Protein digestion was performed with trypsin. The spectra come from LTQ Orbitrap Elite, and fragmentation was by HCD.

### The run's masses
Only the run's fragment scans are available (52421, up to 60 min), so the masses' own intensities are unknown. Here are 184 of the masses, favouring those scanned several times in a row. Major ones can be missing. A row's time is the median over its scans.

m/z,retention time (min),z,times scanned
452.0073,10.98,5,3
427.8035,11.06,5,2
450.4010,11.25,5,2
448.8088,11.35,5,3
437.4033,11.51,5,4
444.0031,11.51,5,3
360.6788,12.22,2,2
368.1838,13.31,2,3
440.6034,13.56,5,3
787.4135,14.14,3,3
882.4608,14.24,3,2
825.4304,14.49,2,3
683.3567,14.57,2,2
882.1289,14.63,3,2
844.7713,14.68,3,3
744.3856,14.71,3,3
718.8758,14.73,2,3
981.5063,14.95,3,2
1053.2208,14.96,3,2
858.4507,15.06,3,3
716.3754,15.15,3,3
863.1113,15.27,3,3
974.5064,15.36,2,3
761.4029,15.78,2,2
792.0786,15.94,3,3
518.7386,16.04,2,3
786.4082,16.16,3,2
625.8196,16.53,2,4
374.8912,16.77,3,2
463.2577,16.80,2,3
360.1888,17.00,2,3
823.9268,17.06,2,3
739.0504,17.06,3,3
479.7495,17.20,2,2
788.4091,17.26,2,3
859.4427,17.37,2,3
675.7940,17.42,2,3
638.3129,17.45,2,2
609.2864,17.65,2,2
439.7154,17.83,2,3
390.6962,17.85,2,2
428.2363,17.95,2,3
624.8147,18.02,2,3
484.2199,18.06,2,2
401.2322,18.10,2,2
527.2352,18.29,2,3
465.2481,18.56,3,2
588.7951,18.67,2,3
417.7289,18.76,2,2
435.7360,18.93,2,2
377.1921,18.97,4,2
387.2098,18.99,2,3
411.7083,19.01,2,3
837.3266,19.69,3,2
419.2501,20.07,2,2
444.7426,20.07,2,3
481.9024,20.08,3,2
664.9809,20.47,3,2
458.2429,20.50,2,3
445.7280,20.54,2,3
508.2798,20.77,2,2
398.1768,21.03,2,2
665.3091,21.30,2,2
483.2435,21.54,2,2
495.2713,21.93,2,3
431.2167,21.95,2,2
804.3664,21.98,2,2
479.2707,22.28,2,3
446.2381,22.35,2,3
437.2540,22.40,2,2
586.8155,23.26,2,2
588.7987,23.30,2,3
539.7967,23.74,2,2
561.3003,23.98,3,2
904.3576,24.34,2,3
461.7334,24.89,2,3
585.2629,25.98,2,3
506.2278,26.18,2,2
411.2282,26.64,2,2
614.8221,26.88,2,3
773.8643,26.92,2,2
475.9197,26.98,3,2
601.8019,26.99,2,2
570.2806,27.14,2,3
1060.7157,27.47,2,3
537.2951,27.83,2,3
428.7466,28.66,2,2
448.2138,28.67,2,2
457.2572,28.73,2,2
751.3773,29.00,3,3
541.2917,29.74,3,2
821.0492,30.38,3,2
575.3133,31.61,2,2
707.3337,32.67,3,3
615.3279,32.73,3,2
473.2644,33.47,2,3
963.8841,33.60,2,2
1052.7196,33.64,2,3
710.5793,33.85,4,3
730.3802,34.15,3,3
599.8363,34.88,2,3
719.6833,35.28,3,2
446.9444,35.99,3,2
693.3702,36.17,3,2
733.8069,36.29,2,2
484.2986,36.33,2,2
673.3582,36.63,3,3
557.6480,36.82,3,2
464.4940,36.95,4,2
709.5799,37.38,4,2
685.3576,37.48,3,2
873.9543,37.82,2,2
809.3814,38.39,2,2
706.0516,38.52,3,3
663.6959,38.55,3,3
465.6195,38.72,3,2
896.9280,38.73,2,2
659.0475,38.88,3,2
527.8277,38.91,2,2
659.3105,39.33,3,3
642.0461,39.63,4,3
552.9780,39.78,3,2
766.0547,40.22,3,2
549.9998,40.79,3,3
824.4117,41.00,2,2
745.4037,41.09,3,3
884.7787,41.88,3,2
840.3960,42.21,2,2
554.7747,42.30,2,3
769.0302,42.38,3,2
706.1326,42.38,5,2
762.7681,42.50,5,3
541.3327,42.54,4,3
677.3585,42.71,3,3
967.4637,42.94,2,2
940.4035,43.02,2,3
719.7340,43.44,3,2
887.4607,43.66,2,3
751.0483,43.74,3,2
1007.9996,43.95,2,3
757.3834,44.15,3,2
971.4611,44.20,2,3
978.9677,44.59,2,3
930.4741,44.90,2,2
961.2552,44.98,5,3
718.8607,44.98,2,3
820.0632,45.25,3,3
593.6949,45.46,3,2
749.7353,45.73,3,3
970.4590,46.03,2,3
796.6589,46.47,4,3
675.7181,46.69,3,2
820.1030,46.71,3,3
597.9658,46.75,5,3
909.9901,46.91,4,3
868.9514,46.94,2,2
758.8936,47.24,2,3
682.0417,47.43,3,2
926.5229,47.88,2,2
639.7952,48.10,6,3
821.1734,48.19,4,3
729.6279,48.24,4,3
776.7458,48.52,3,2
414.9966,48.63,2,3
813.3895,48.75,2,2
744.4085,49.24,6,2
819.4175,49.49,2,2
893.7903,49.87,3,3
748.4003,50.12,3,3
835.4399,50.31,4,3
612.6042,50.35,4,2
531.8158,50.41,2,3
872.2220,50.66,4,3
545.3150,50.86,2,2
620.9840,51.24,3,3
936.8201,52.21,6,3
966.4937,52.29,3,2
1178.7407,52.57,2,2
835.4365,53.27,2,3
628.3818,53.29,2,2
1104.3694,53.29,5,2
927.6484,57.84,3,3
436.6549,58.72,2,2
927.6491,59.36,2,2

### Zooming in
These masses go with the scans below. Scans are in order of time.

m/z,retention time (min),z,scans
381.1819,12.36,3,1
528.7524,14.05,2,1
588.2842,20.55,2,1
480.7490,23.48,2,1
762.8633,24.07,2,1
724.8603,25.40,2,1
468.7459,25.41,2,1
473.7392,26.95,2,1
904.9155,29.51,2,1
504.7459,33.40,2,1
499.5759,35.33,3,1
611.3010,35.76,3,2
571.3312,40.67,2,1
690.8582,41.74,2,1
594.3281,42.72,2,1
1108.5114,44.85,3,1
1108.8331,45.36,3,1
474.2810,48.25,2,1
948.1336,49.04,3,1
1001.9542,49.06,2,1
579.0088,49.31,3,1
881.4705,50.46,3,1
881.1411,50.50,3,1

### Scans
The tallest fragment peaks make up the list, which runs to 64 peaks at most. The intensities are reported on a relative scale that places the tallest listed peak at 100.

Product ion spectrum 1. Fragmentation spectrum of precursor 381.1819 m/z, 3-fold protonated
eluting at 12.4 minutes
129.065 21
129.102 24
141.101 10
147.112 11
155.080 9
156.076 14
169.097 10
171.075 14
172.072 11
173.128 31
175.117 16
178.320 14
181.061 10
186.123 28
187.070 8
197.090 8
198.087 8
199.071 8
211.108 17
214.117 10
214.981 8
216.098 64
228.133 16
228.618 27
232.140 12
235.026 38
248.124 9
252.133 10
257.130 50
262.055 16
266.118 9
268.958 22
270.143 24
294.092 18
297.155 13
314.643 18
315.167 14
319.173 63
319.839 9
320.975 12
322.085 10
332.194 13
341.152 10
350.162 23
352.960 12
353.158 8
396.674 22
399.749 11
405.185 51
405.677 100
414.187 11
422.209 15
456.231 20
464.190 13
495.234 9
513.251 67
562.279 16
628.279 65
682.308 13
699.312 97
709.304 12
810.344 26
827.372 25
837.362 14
Annotated peaks: y1 at 175.12; y2 at 232.14; y3 at 319.17; y4 at 456.23; y4^2 at 228.62; y5 at 513.25; y5^2 at 257.13; y6 at 628.28; y6^2 at 314.64; y7 at 699.31; y7^2 at 350.16; y8 at 827.37; y8^2 at 414.19; b2 at 216.10; b3 at 315.17; y5-H2O at 495.23; y5-H2O^2 at 248.12; y7-H2O^2 at 341.15; y8-NH3 at 810.34; y8-H2O^2 at 405.19; y8-NH3^2 at 405.68; b2-H2O at 198.09; b2-NH3 at 199.07; b3-H2O at 297.16; int NV-CO at 186.12; int AD at 187.07; int NV at 214.12; int VQ at 228.13
Top candidate: TNVQADGHSGR
P(correct): 0.99
Competing matches: none in contention

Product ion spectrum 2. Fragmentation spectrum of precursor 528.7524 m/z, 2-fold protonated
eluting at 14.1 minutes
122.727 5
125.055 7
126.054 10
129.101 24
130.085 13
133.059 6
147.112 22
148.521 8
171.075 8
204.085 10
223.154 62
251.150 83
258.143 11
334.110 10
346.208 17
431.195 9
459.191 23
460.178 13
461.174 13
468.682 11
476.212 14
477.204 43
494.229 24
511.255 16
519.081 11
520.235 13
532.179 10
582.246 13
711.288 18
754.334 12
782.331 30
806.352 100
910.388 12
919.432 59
Annotated peaks: y1 at 147.11; y3 at 346.21; y7 at 806.35; y8 at 919.43; b2 at 251.15; b5 at 582.25; b6 at 711.29; b7 at 782.33; b8 at 910.39; y1-H2O at 129.10; y1-NH3 at 130.09; y2-NH3 at 258.14; a2 at 223.15; a7 at 754.33; p-NH3^2 at 520.24
Top candidate: HLSEDEAQK
P(correct): 0.99
Competing matches: none in contention

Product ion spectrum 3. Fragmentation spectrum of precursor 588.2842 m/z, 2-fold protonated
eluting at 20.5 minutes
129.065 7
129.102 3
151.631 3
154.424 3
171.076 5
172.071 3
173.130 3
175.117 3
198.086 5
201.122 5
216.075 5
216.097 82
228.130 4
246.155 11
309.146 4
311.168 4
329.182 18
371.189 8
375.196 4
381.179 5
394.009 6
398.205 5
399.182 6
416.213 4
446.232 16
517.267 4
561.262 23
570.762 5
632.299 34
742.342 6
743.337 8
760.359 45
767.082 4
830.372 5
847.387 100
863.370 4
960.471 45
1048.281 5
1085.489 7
Annotated peaks: y1 at 175.12; y2 at 246.16; y3 at 375.20; y4 at 446.23; y5 at 561.26; y6 at 632.30; y7 at 760.36; y8 at 847.39; y9 at 960.47; b2 at 216.10; b3 at 329.18; b4 at 416.21; y7-H2O at 742.34; y7-NH3 at 743.34; b2-H2O at 198.09; b3-H2O at 311.17; b4-H2O at 398.21; b4-NH3 at 399.18; int LS-CO at 173.13; int LS at 201.12
Top candidate: TNLSQADAEAR
P(correct): 0.99
Competing matches: none in contention

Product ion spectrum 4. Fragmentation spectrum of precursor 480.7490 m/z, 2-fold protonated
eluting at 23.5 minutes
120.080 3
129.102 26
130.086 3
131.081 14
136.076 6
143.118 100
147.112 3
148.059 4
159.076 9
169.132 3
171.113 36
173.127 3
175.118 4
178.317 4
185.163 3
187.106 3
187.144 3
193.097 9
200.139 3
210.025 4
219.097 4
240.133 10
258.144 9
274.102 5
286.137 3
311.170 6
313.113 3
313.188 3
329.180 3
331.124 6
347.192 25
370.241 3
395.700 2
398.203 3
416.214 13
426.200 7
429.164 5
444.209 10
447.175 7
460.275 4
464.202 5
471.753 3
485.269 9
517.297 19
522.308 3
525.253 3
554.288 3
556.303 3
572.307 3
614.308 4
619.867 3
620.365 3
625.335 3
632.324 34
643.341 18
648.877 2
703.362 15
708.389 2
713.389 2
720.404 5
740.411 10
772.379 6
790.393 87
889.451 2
Annotated peaks: y1 at 148.06; y2 at 219.10; y3 at 347.19; y4 at 460.28; y5 at 517.30; y6 at 632.32; y7 at 703.36; y8 at 790.39; y8^2 at 395.70; y9 at 889.45; b2 at 171.11; b3 at 258.14; b4 at 329.18; b5 at 444.21; b7 at 614.31; y8-H2O at 772.38; b3-H2O at 240.13; b4-H2O at 311.17; b5-H2O at 426.20; a2 at 143.12; a5 at 416.21; int SA-CO at 131.08; int SA at 159.08; int VS at 187.11; int KA at 200.14; int SAD at 274.10; int DGL at 286.14; int SADG at 331.12; int GLKA at 370.24
Top candidate: AVSADGLKAE
P(correct): 0.90
Competing matches: none in contention

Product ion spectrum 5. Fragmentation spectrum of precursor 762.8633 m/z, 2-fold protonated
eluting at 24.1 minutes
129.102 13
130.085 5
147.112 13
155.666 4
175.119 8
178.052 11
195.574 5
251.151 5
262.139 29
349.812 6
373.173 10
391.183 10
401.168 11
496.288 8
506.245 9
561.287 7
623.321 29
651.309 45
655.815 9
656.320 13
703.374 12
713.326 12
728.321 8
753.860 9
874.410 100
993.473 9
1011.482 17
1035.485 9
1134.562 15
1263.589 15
Annotated peaks: y1 at 147.11; y2 at 262.14; y3 at 391.18; y5 at 561.29; y8 at 874.41; y9 at 1011.48; y9^2 at 506.25; y12^2 at 655.82; y13^2 at 713.33; b4 at 401.17; b6 at 651.31; b10 at 1035.49; b11 at 1134.56; b12 at 1263.59; y1-H2O at 129.10; y1-NH3 at 130.09; y3-H2O at 373.17; y9-H2O at 993.47; p-H2O^2 at 753.86; int LH at 251.15; y12^2 isotope at 656.32
Top candidate: VDGELHPSEAVEDK
P(correct): 0.99
Competing matches: none in contention

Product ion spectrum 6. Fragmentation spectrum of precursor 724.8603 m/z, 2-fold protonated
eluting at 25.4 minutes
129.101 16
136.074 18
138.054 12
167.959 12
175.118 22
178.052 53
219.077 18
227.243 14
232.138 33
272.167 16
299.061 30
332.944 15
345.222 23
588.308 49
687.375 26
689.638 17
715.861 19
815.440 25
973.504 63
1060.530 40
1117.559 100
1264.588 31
Annotated peaks: y1 at 175.12; y2 at 232.14; y3 at 345.22; y5 at 588.31; y6 at 687.38; y7 at 815.44; y9 at 973.50; y10 at 1060.53; y11 at 1117.56; y12 at 1264.59; p-H2O^2 at 715.86; int AM[Oxidation] at 219.08
Top candidate: IAM[Oxidation]GSGTQVQDIGR
P(correct): 0.99
Competing matches: none in contention

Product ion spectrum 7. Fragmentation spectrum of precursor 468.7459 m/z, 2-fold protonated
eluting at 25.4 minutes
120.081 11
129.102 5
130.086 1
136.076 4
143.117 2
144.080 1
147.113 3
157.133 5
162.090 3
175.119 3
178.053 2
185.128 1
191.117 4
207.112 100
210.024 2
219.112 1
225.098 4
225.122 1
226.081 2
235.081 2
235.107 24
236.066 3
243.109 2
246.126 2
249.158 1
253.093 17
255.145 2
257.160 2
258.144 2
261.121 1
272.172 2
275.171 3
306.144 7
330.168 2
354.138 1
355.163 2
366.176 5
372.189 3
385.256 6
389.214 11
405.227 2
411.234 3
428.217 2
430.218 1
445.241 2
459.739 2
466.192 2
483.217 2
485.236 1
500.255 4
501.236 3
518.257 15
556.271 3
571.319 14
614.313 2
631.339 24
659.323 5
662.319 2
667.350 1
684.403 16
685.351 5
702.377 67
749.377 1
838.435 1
Annotated peaks: y1 at 175.12; y2 at 272.17; y3 at 385.26; y5 at 571.32; y6 at 684.40; y7^2 at 411.23; b2 at 253.09; b3 at 366.18; b4^2 at 219.11; y2-NH3 at 255.15; b2-H2O at 235.08; a2 at 225.10; p-H2O^2 at 459.74
Top candidate: DHLADLPR
P(correct): 0.98
Competing matches: none in contention
Apparently also in the isolation window: SFALENQK, charge 2, m/z 468.74; its peaks: y1 at 147.11; b2 at 235.11; y2 at 275.17; b3 at 306.14; y3 at 389.21; y4 at 518.26; y5 at 631.34; y6 at 702.38

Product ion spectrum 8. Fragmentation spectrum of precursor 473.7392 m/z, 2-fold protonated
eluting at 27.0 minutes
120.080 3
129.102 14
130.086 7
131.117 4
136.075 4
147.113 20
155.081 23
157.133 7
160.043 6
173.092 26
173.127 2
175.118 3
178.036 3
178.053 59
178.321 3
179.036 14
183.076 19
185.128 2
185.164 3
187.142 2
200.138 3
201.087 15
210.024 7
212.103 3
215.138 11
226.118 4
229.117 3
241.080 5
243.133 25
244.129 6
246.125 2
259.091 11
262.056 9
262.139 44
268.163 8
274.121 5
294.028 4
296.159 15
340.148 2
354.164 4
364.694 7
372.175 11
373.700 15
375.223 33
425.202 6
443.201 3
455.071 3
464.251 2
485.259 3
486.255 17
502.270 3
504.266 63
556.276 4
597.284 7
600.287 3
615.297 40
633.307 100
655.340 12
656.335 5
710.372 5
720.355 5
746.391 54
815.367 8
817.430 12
Annotated peaks: y1 at 147.11; y2 at 262.14; y3 at 375.22; y4 at 504.27; y5 at 633.31; y6 at 746.39; y6^2 at 373.70; y7 at 817.43; b2 at 201.09; y1-H2O at 129.10; y1-NH3 at 130.09; y2-H2O at 244.13; y4-H2O at 486.26; y5-H2O at 615.30; y6-H2O^2 at 364.69; b2-H2O at 183.08; b3-H2O at 296.16; b4-H2O at 425.20; a2 at 173.09; int AL-CO at 157.13; int AL at 185.13; int LE-CO at 215.14; int LD at 229.12; int EE-H2O at 241.08; int LE at 243.13; int EE at 259.09; int LEE-H2O at 354.16; int LEE at 372.18; int LEEL at 485.26
Top candidate: EALEELDK
P(correct): 0.99
Competing matches: none in contention

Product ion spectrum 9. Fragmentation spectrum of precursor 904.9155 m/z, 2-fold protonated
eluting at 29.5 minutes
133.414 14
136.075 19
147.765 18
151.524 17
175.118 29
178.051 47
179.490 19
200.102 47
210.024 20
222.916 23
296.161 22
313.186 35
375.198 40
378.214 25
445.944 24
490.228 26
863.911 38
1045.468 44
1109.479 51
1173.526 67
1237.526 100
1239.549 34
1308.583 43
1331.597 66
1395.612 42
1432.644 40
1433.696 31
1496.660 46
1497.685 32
Annotated peaks: y1 at 175.12; y3 at 375.20; y4 at 490.23; y10 at 1109.48; y12 at 1237.53; y13 at 1308.58; y14 at 1395.61; y15 at 1496.66; b2 at 200.10; b3 at 313.19; y10-CH4SO at 1045.47; y12-CH4SO at 1173.53; y14-CH4SO at 1331.60; y15-CH4SO at 1432.64; b3-NH3 at 296.16
Top candidate: QAITSAGAGC[Carbamidomethyl]M[Oxidation]AALDAER
P(correct): 0.99
Competing matches: none in contention

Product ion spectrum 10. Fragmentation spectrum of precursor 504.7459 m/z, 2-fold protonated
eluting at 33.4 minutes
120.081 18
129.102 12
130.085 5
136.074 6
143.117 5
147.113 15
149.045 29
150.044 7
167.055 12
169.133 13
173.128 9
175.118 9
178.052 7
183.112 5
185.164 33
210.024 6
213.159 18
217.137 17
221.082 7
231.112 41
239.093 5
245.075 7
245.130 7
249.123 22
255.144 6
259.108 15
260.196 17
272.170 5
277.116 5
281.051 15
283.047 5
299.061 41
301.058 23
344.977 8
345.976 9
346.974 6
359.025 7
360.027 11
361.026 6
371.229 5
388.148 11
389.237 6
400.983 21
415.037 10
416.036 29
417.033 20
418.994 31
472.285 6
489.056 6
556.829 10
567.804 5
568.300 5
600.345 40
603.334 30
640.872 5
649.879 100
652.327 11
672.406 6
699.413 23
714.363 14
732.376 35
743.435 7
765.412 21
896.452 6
Annotated peaks: y1 at 147.11; y2 at 260.20; y3 at 389.24; y5 at 603.33; y6 at 732.38; b2 at 277.12; y1-H2O at 129.10; y1-NH3 at 130.09; y3-H2O at 371.23; y6-H2O at 714.36; b2-H2O at 259.11; b3-H2O at 388.15; a2 at 249.12; immonium F at 120.08
Top candidate: EFEVDEIK
P(correct): 0.99
Competing matches: none in contention

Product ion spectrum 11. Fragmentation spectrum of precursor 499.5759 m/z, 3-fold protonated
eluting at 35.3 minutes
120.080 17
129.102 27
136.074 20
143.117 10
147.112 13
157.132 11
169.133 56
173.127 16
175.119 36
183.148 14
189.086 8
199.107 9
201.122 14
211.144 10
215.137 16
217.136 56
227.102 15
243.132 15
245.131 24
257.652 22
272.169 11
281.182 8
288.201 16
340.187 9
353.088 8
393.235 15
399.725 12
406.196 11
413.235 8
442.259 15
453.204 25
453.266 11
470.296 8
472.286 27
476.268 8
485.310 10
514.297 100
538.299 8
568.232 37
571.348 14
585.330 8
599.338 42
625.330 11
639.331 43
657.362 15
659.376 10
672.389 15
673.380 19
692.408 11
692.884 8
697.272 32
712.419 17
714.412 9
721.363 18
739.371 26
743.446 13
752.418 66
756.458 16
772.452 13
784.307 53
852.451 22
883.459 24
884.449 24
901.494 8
Annotated peaks: y1 at 175.12; y3 at 453.20; y3^2 at 227.10; y4 at 568.23; y5 at 697.27; y6 at 784.31; b4 at 470.30; b5 at 599.34; b6 at 712.42; b3-H2O^2 at 169.13; b4-NH3 at 453.27; immonium Y at 136.07
Top candidate: KLLDELSEDYDR isolated at M+1
P(correct): 0.90
Competing matches: none in contention

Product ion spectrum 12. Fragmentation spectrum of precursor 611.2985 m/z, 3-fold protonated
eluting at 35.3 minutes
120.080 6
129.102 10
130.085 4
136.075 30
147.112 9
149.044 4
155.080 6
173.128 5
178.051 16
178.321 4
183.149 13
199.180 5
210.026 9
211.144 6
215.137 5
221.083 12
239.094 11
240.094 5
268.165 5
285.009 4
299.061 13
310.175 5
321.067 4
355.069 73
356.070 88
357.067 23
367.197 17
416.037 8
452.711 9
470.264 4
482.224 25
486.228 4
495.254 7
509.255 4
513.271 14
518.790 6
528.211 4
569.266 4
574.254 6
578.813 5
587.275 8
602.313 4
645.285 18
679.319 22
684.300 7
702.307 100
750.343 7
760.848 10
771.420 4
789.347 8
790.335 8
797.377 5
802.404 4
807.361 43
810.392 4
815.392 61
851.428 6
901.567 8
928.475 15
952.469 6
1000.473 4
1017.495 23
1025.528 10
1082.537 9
Annotated peaks: y1 at 147.11; y2 at 310.18; y3 at 367.20; y4 at 482.22; y5 at 645.29; y6 at 702.31; y7 at 815.39; y8 at 928.48; y9 at 1025.53; y9^2 at 513.27; y10 at 1082.54; b4 at 486.23; b5 at 587.28; b6 at 750.34; b7 at 807.36; b8^2 at 452.71; b9 at 1017.50; b9^2 at 509.26; y1-H2O at 129.10; y1-NH3 at 130.09; b5-H2O at 569.27; b7-H2O at 789.35; b7-NH3 at 790.34; b9-NH3 at 1000.47; int GP at 155.08; int PL-CO at 183.15; int PL at 211.14; int GPL at 268.17; immonium Y at 136.08
Top candidate: NKQDTYGPLLGYN[Deamidated]GYK
P(correct): 0.99
Competing matches: none in contention

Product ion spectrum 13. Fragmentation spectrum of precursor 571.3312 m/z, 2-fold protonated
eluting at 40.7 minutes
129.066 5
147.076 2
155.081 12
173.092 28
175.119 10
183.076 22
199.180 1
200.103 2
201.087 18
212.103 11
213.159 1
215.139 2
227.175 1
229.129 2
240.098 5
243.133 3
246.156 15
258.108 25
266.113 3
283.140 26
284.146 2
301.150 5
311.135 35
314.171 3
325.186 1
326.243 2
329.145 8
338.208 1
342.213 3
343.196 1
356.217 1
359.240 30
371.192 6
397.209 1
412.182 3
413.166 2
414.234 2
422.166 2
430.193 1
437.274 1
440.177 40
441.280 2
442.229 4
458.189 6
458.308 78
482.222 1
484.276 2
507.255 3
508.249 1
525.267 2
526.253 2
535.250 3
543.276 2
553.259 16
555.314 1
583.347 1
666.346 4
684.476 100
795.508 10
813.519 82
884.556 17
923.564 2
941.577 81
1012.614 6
Annotated peaks: y1 at 175.12; y2 at 246.16; y3 at 359.24; y6 at 684.48; y7 at 813.52; b2 at 129.07; b3 at 200.10; b4 at 329.15; b5 at 458.19; y2-NH3 at 229.13; y3-NH3 at 342.21; y7-H2O at 795.51; b4-H2O at 311.14; b5-H2O at 440.18; a4 at 301.15; a5 at 430.19; int AE-CO at 173.09; int AE-H2O at 183.08; int LL-CO at 199.18; int AE at 201.09; int VL at 213.16; int LL at 227.18; int GAE-H2O at 240.10; int GAE at 258.11; int VLL at 326.24
Top candidate: AGAEEVLLLAR
P(correct): 0.99
Competing matches: none in contention

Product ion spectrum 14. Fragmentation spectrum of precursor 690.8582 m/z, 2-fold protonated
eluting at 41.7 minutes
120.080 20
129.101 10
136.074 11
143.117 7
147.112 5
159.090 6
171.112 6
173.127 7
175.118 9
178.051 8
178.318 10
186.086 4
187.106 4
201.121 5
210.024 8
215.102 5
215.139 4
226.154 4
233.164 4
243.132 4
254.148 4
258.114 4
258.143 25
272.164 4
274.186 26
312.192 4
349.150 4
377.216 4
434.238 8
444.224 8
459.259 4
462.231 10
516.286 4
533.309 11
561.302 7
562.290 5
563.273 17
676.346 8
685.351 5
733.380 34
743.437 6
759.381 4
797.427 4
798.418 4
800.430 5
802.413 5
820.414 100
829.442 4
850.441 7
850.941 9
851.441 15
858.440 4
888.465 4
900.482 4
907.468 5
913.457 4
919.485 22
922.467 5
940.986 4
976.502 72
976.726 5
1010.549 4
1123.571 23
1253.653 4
Annotated peaks: y1 at 175.12; y2 at 274.19; y5 at 563.27; y7 at 733.38; y8 at 820.41; y9 at 919.49; y10 at 976.50; y11 at 1123.57; y11^2 at 562.29; b3 at 258.14; b5 at 462.23; b6 at 561.30; y8-H2O at 802.41; b5-H2O at 444.22; b9-H2O at 800.43; a5 at 434.24; a6 at 533.31; int GL-CO at 143.12; int GL at 171.11; int IS-CO at 173.13; int VS at 187.11; int IS at 201.12; int DV at 215.10; immonium F at 120.08
Top candidate: SGLFGVSGISSDVR
P(correct): 0.99
Competing matches: none in contention

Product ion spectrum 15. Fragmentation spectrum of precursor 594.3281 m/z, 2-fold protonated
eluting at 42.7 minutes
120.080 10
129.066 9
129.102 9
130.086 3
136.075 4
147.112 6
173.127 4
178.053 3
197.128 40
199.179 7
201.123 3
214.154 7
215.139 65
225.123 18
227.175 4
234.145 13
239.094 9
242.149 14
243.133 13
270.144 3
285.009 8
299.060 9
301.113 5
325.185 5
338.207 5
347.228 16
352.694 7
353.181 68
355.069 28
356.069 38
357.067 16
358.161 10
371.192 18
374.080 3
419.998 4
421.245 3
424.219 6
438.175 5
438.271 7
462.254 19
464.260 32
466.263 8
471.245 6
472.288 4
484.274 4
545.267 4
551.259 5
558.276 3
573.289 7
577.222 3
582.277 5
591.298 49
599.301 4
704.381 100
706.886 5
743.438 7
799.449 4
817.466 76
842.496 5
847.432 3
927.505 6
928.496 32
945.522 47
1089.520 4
Annotated peaks: y1 at 147.11; y2 at 234.15; y3 at 347.23; y4 at 462.25; y5 at 591.30; y6 at 704.38; y6^2 at 352.69; y7 at 817.47; y8 at 945.52; b2 at 243.13; b3 at 371.19; b4 at 484.27; y1-H2O at 129.10; y1-NH3 at 130.09; y5-H2O at 573.29; y7-H2O at 799.45; y8-H2O at 927.51; y8-NH3 at 928.50; y8-H2O^2 at 464.26; b2-H2O at 225.12; b3-H2O at 353.18; b4-H2O at 466.26; a2 at 215.14; int LS-CO at 173.13; int II-CO at 199.18; int LS at 201.12; int IQ-CO at 214.15; int II at 227.18; int IQ at 242.15; int IED at 358.16; int IIED at 471.25
Top candidate: EIQIIEDLSK
P(correct): 0.99
Competing matches: none in contention

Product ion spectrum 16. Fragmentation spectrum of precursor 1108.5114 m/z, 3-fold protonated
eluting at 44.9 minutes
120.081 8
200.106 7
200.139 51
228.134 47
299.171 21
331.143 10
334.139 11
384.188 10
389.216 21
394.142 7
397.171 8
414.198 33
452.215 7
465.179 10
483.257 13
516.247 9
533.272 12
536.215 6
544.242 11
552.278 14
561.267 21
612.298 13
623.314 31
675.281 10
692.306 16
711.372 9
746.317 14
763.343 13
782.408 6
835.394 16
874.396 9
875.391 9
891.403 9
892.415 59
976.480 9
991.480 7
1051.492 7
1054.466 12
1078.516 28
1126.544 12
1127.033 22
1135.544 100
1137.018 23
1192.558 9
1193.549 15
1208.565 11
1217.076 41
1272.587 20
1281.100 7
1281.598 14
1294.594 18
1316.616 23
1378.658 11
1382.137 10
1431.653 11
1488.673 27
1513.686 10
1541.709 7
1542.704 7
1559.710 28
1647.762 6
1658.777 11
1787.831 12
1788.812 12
Annotated peaks: y3 at 389.22; y4 at 552.28; y5 at 623.31; y7 at 835.39; y8 at 892.42; y9 at 991.48; y10 at 1078.52; y11 at 1193.55; y12 at 1294.59; y13 at 1431.65; y14 at 1488.67; y15 at 1559.71; y16 at 1658.78; y17 at 1787.83; y20^2 at 1051.49; y22^2 at 1135.54; y23^2 at 1217.08; y24^2 at 1281.10; y25^2 at 1316.62; y26^2 at 1382.14; b2 at 228.13; b3 at 299.17; b4 at 414.20; b5 at 561.27; b6 at 692.31; b7 at 763.34; b8 at 891.40; b9 at 1054.47; y8-NH3 at 875.39; y15-H2O at 1541.71; y22-NH3^2 at 1127.03; y23-NH3^2 at 1208.57; y24-NH3^2 at 1272.59; b4-NH3 at 397.17; b5-NH3 at 544.24; b6-NH3 at 675.28; b7-NH3 at 746.32; a2 at 200.14; a5 at 533.27; int MAQ at 331.14; int ADF at 334.14; int PATN at 384.19; int DFM at 394.14; int ADFM at 465.18; int PATNV at 483.26; int PATNVE at 612.30; immonium F at 120.08; y24^2 isotope at 1281.60; y15-H2O isotope at 1542.70
Top candidate: NLADFMAQYPATNVEVAGHTDSVGPDAYNQK
P(correct): 0.99
Competing matches: none in contention

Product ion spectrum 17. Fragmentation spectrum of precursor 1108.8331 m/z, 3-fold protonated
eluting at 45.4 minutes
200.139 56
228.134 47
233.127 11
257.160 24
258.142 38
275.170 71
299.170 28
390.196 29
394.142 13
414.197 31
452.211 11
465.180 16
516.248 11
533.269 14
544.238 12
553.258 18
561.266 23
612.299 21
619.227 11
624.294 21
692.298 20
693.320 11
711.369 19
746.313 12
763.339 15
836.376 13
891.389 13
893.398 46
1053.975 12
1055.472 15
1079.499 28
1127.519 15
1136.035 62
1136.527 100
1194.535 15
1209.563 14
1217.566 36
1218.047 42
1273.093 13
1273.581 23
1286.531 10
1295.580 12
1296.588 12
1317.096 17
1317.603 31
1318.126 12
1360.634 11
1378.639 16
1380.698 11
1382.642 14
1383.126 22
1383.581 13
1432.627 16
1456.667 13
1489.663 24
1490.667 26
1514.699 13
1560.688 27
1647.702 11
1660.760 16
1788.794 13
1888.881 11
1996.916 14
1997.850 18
Compared with scan 16, this peptide measures about 0.97 Da heavier. Shared peaks include that scan's b2, b3, b4, b5, b6, b7 and b8. Shifted by that mass: that scan's y5 to 624.29, y7 to 836.38, y8 to 893.40, y10 to 1079.50, y11 to 1194.54.
Annotated peaks: y2 at 275.17; y3 at 390.20; y4 at 553.26; y5 at 624.29; y7 at 836.38; y8 at 893.40; y10 at 1079.50; y11 at 1194.54; y12 at 1295.58; y13 at 1432.63; y14 at 1489.66; y15 at 1560.69; y17 at 1788.79; y22^2 at 1136.04; y23^2 at 1217.57; y25^2 at 1317.10; y26^2 at 1382.64; b2 at 228.13; b3 at 299.17; b4 at 414.20; b5 at 561.27; b6 at 692.30; b7 at 763.34; b8 at 891.39; y2-H2O at 257.16; y2-NH3 at 258.14; y22-NH3^2 at 1127.52; y24-NH3^2 at 1273.09; b5-NH3 at 544.24; b7-NH3 at 746.31; a2 at 200.14; a5 at 533.27; int DFM at 394.14; int ADFM at 465.18; int PATNVE at 612.30; y12 isotope at 1296.59; y25^2 isotope at 1317.60; y14 isotope at 1490.67
Top candidate: NLADFMAQYPATNVEVAGHTDSVGPDAYN[Deamidated]QK
P(correct): 0.99
Competing matches: none in contention

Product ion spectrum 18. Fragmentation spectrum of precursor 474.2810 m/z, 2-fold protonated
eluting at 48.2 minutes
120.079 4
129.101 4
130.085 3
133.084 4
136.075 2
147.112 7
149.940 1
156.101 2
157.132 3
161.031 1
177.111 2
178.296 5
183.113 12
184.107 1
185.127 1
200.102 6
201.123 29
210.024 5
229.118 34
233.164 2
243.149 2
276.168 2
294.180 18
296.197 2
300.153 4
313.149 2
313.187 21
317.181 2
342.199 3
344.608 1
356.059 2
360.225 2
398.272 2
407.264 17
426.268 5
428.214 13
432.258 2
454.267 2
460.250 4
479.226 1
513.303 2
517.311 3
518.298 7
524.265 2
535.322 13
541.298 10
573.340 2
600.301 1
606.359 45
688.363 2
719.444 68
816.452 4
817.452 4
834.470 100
Annotated peaks: y1 at 147.11; y2 at 294.18; y3 at 407.26; y4 at 535.32; y5 at 606.36; y6 at 719.44; y6^2 at 360.23; y7 at 834.47; b2 at 229.12; b3 at 342.20; b5 at 541.30; y1-H2O at 129.10; y1-NH3 at 130.09; y2-H2O at 276.17; y4-H2O at 517.31; y4-NH3 at 518.30; y7-H2O at 816.45; b5-NH3 at 524.27; a2 at 201.12; a5 at 513.30; int IA-CO at 157.13; int IA at 185.13; int AQ at 200.10; int DIA at 300.15; int IAQ at 313.19; int IAQL at 426.27; int DIAQ at 428.21; immonium F at 120.08
Top candidate: IDIAQLFK
P(correct): 0.99
Competing matches: none in contention

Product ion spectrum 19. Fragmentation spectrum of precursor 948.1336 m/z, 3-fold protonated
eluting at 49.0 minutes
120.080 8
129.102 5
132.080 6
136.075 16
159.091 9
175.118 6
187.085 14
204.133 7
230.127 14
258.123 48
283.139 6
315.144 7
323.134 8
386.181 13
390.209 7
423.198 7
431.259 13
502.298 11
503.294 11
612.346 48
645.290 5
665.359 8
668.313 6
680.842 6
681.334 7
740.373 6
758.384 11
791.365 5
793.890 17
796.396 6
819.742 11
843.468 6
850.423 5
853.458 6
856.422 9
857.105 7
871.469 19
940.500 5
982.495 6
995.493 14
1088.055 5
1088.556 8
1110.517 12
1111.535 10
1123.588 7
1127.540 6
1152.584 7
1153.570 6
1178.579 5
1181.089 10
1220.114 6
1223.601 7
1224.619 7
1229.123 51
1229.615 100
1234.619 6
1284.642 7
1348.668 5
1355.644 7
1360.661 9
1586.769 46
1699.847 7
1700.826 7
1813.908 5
Annotated peaks: y2 at 204.13; y5 at 431.26; y6 at 502.30; y7 at 665.36; y8 at 796.40; y10 at 995.49; y11 at 1110.52; y12 at 1223.60; y13 at 1360.66; y13^2 at 680.84; y15 at 1586.77; y15^2 at 793.89; y16 at 1699.85; y16^2 at 850.42; y21^2 at 1088.06; y25^2 at 1229.12; y25^3 at 819.74; b2 at 258.12; b3 at 386.18; b7 at 668.31; b27^2 at 1348.67; y1-H2O at 129.10; y25-H2O^2 at 1220.11; y26-NH3^2 at 1284.64; a2 at 230.13; int QPG at 283.14; int WQ at 315.14; immonium F at 120.08; immonium Y at 136.08; immonium W at 159.09; y21^2 isotope at 1088.56; y25^2 isotope at 1229.62
Top candidate: AWQPGGAGTGFLLPEHLDAQMYAGGIGK
P(correct): 0.99
Competing matches: none in contention

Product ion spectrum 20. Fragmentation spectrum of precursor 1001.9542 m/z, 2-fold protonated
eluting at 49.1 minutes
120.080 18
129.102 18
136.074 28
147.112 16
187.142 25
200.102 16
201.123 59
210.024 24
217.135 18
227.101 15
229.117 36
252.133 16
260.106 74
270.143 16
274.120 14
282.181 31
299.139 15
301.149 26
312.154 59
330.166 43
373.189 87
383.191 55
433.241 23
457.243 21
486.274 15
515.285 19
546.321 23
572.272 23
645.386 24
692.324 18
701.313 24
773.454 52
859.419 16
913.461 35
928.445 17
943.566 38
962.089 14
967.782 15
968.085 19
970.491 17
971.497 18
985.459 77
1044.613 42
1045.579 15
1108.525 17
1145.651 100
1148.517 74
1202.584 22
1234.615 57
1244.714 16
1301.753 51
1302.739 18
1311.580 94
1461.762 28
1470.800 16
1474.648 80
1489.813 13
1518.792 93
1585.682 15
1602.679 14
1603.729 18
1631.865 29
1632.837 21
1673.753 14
Annotated peaks: y1 at 147.11; y3 at 457.24; y4 at 572.27; y5 at 701.31; y7 at 928.45; y8 at 985.46; y9 at 1148.52; y10 at 1311.58; y11 at 1474.65; y12 at 1602.68; y13 at 1673.75; b2 at 229.12; b3 at 330.17; b6 at 692.32; y1-H2O at 129.10; y12-NH3 at 1585.68; b3-H2O at 312.15; b4-H2O at 383.19; a2 at 201.12; int TAQ at 301.15; immonium F at 120.08; immonium Y at 136.07
Top candidate: DLTAQYYYGNLEDFYK
P(correct): 0.99
Competing matches: none in contention

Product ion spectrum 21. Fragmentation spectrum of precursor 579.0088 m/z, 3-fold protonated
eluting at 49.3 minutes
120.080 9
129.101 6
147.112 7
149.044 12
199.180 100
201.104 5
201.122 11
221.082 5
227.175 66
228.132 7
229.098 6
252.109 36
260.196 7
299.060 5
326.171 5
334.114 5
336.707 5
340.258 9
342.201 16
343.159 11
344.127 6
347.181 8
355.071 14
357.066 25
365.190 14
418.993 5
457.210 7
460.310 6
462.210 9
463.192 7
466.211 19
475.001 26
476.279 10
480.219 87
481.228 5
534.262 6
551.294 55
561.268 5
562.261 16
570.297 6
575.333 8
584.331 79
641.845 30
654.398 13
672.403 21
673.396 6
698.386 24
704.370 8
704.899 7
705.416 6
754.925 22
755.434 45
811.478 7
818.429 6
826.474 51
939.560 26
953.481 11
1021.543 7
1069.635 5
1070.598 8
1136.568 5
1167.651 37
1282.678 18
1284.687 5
Annotated peaks: y1 at 147.11; y2 at 260.20; y4 at 460.31; y6 at 654.40; y7 at 755.43; y8 at 826.47; y9 at 939.56; y10 at 1070.60; y11 at 1167.65; y11^2 at 584.33; y12 at 1282.68; y12^2 at 641.85; y13^2 at 698.39; y14^2 at 754.93; y15^2 at 811.48; b2 at 227.18; b3 at 340.26; y1-H2O at 129.10; a2 at 199.18; int PM-CO at 201.10; int SI at 201.12; int PM at 229.10; int LDP at 326.17; int ILD at 342.20; int DPM at 344.13; int LDPM at 457.21
Top candidate: ILILDPMLATGHSIIK
P(correct): 0.99
Competing matches: none in contention

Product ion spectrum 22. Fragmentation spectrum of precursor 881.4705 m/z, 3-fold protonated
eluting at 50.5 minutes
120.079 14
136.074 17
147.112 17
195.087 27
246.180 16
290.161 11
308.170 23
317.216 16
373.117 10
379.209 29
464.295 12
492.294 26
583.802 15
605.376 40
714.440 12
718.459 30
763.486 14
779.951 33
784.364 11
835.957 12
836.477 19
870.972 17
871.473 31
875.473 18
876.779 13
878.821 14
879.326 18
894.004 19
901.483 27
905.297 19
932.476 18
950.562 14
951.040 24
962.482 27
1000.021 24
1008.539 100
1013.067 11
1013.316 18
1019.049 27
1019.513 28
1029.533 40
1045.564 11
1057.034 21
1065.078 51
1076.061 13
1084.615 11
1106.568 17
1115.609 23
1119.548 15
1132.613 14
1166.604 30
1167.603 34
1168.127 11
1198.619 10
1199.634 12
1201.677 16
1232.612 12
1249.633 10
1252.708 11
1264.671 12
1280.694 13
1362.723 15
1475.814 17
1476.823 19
Annotated peaks: y1 at 147.11; y2 at 246.18; y3 at 317.22; y8 at 901.48; y10 at 1029.53; y11 at 1166.60; y11^2 at 583.80; y20^2 at 1019.51; y21^2 at 1076.06; y22^2 at 1132.61; y23^2 at 1168.13; b2 at 195.09; b3 at 308.17; b4 at 379.21; b5 at 492.29; b6 at 605.38; b7 at 718.46; b13 at 1264.67; b15 at 1476.82; b17^2 at 835.96; b18^2 at 871.47; b20^2 at 1000.02; b3-H2O at 290.16; p-H2O^3 at 875.47; int PC[Carbamidomethyl]D at 373.12; y11 isotope at 1167.60
Top candidate: HGLALLLGSTAN[Deamidated]DVLHGAPC[Carbamidomethyl]DVLAVK
P(correct): 0.80
Competing matches: HGLALLLGSTANDVLHGAPC[Carbamidomethyl]DVLAVK isolated at M+1 (0.10)

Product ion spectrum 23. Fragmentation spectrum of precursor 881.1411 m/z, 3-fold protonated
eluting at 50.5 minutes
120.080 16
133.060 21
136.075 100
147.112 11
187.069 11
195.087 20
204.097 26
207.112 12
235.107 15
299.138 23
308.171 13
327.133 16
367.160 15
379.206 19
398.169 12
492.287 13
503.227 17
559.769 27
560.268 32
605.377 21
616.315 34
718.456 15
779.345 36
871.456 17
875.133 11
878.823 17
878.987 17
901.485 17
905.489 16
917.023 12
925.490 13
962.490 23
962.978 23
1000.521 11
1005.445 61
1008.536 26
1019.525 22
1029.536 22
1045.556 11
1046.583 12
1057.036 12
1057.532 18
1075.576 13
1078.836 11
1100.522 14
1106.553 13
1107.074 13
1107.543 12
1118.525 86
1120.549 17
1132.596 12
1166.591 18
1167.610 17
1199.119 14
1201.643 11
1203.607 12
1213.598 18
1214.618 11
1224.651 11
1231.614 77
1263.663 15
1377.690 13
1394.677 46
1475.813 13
Annotated peaks: y1 at 147.11; y8 at 901.49; y10 at 1029.54; y11 at 1166.59; y19^2 at 962.49; y21^2 at 1075.58; y23^2 at 1167.61; b2 at 195.09; b3 at 308.17; b4 at 379.21; b5 at 492.29; b6 at 605.38; b7 at 718.46; b13 at 1263.66; b15 at 1475.81; b21^2 at 1057.04; b22^2 at 1106.55; p-H2O^3 at 875.13; b21^2 isotope at 1057.53
Top candidate: HGLALLLGSTANDVLHGAPC[Carbamidomethyl]DVLAVK
P(correct): 0.99
Competing matches: none in contention

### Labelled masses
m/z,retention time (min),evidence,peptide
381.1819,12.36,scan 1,TNVQADGHSGR
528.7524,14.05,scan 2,HLSEDEAQK
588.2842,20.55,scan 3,TNLSQADAEAR
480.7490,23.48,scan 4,AVSADGLKAE
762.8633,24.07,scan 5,VDGELHPSEAVEDK
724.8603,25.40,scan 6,IAM[Oxidation]GSGTQVQDIGR
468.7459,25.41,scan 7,DHLADLPR
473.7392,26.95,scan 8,EALEELDK
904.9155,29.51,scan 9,QAITSAGAGC[Carbamidomethyl]M[Oxidation]AALDAER
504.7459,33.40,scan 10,EFEVDEIK
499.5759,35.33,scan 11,KLLDELSEDYDR isolated at M+1
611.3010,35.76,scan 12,NKQDTYGPLLGYN[Deamidated]GYK
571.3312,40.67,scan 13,AGAEEVLLLAR
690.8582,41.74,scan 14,SGLFGVSGISSDVR
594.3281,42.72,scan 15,EIQIIEDLSK
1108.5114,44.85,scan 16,NLADFMAQYPATNVEVAGHTDSVGPDAYNQK
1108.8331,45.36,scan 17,NLADFMAQYPATNVEVAGHTDSVGPDAYN[Deamidated]QK
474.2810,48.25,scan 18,IDIAQLFK
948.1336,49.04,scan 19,AWQPGGAGTGFLLPEHLDAQMYAGGIGK
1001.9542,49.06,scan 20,DLTAQYYYGNLEDFYK
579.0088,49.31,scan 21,ILILDPMLATGHSIIK
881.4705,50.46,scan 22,HGLALLLGSTAN[Deamidated]DVLHGAPC[Carbamidomethyl]DVLAVK (uncertain)
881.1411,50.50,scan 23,HGLALLLGSTANDVLHGAPC[Carbamidomethyl]DVLAVK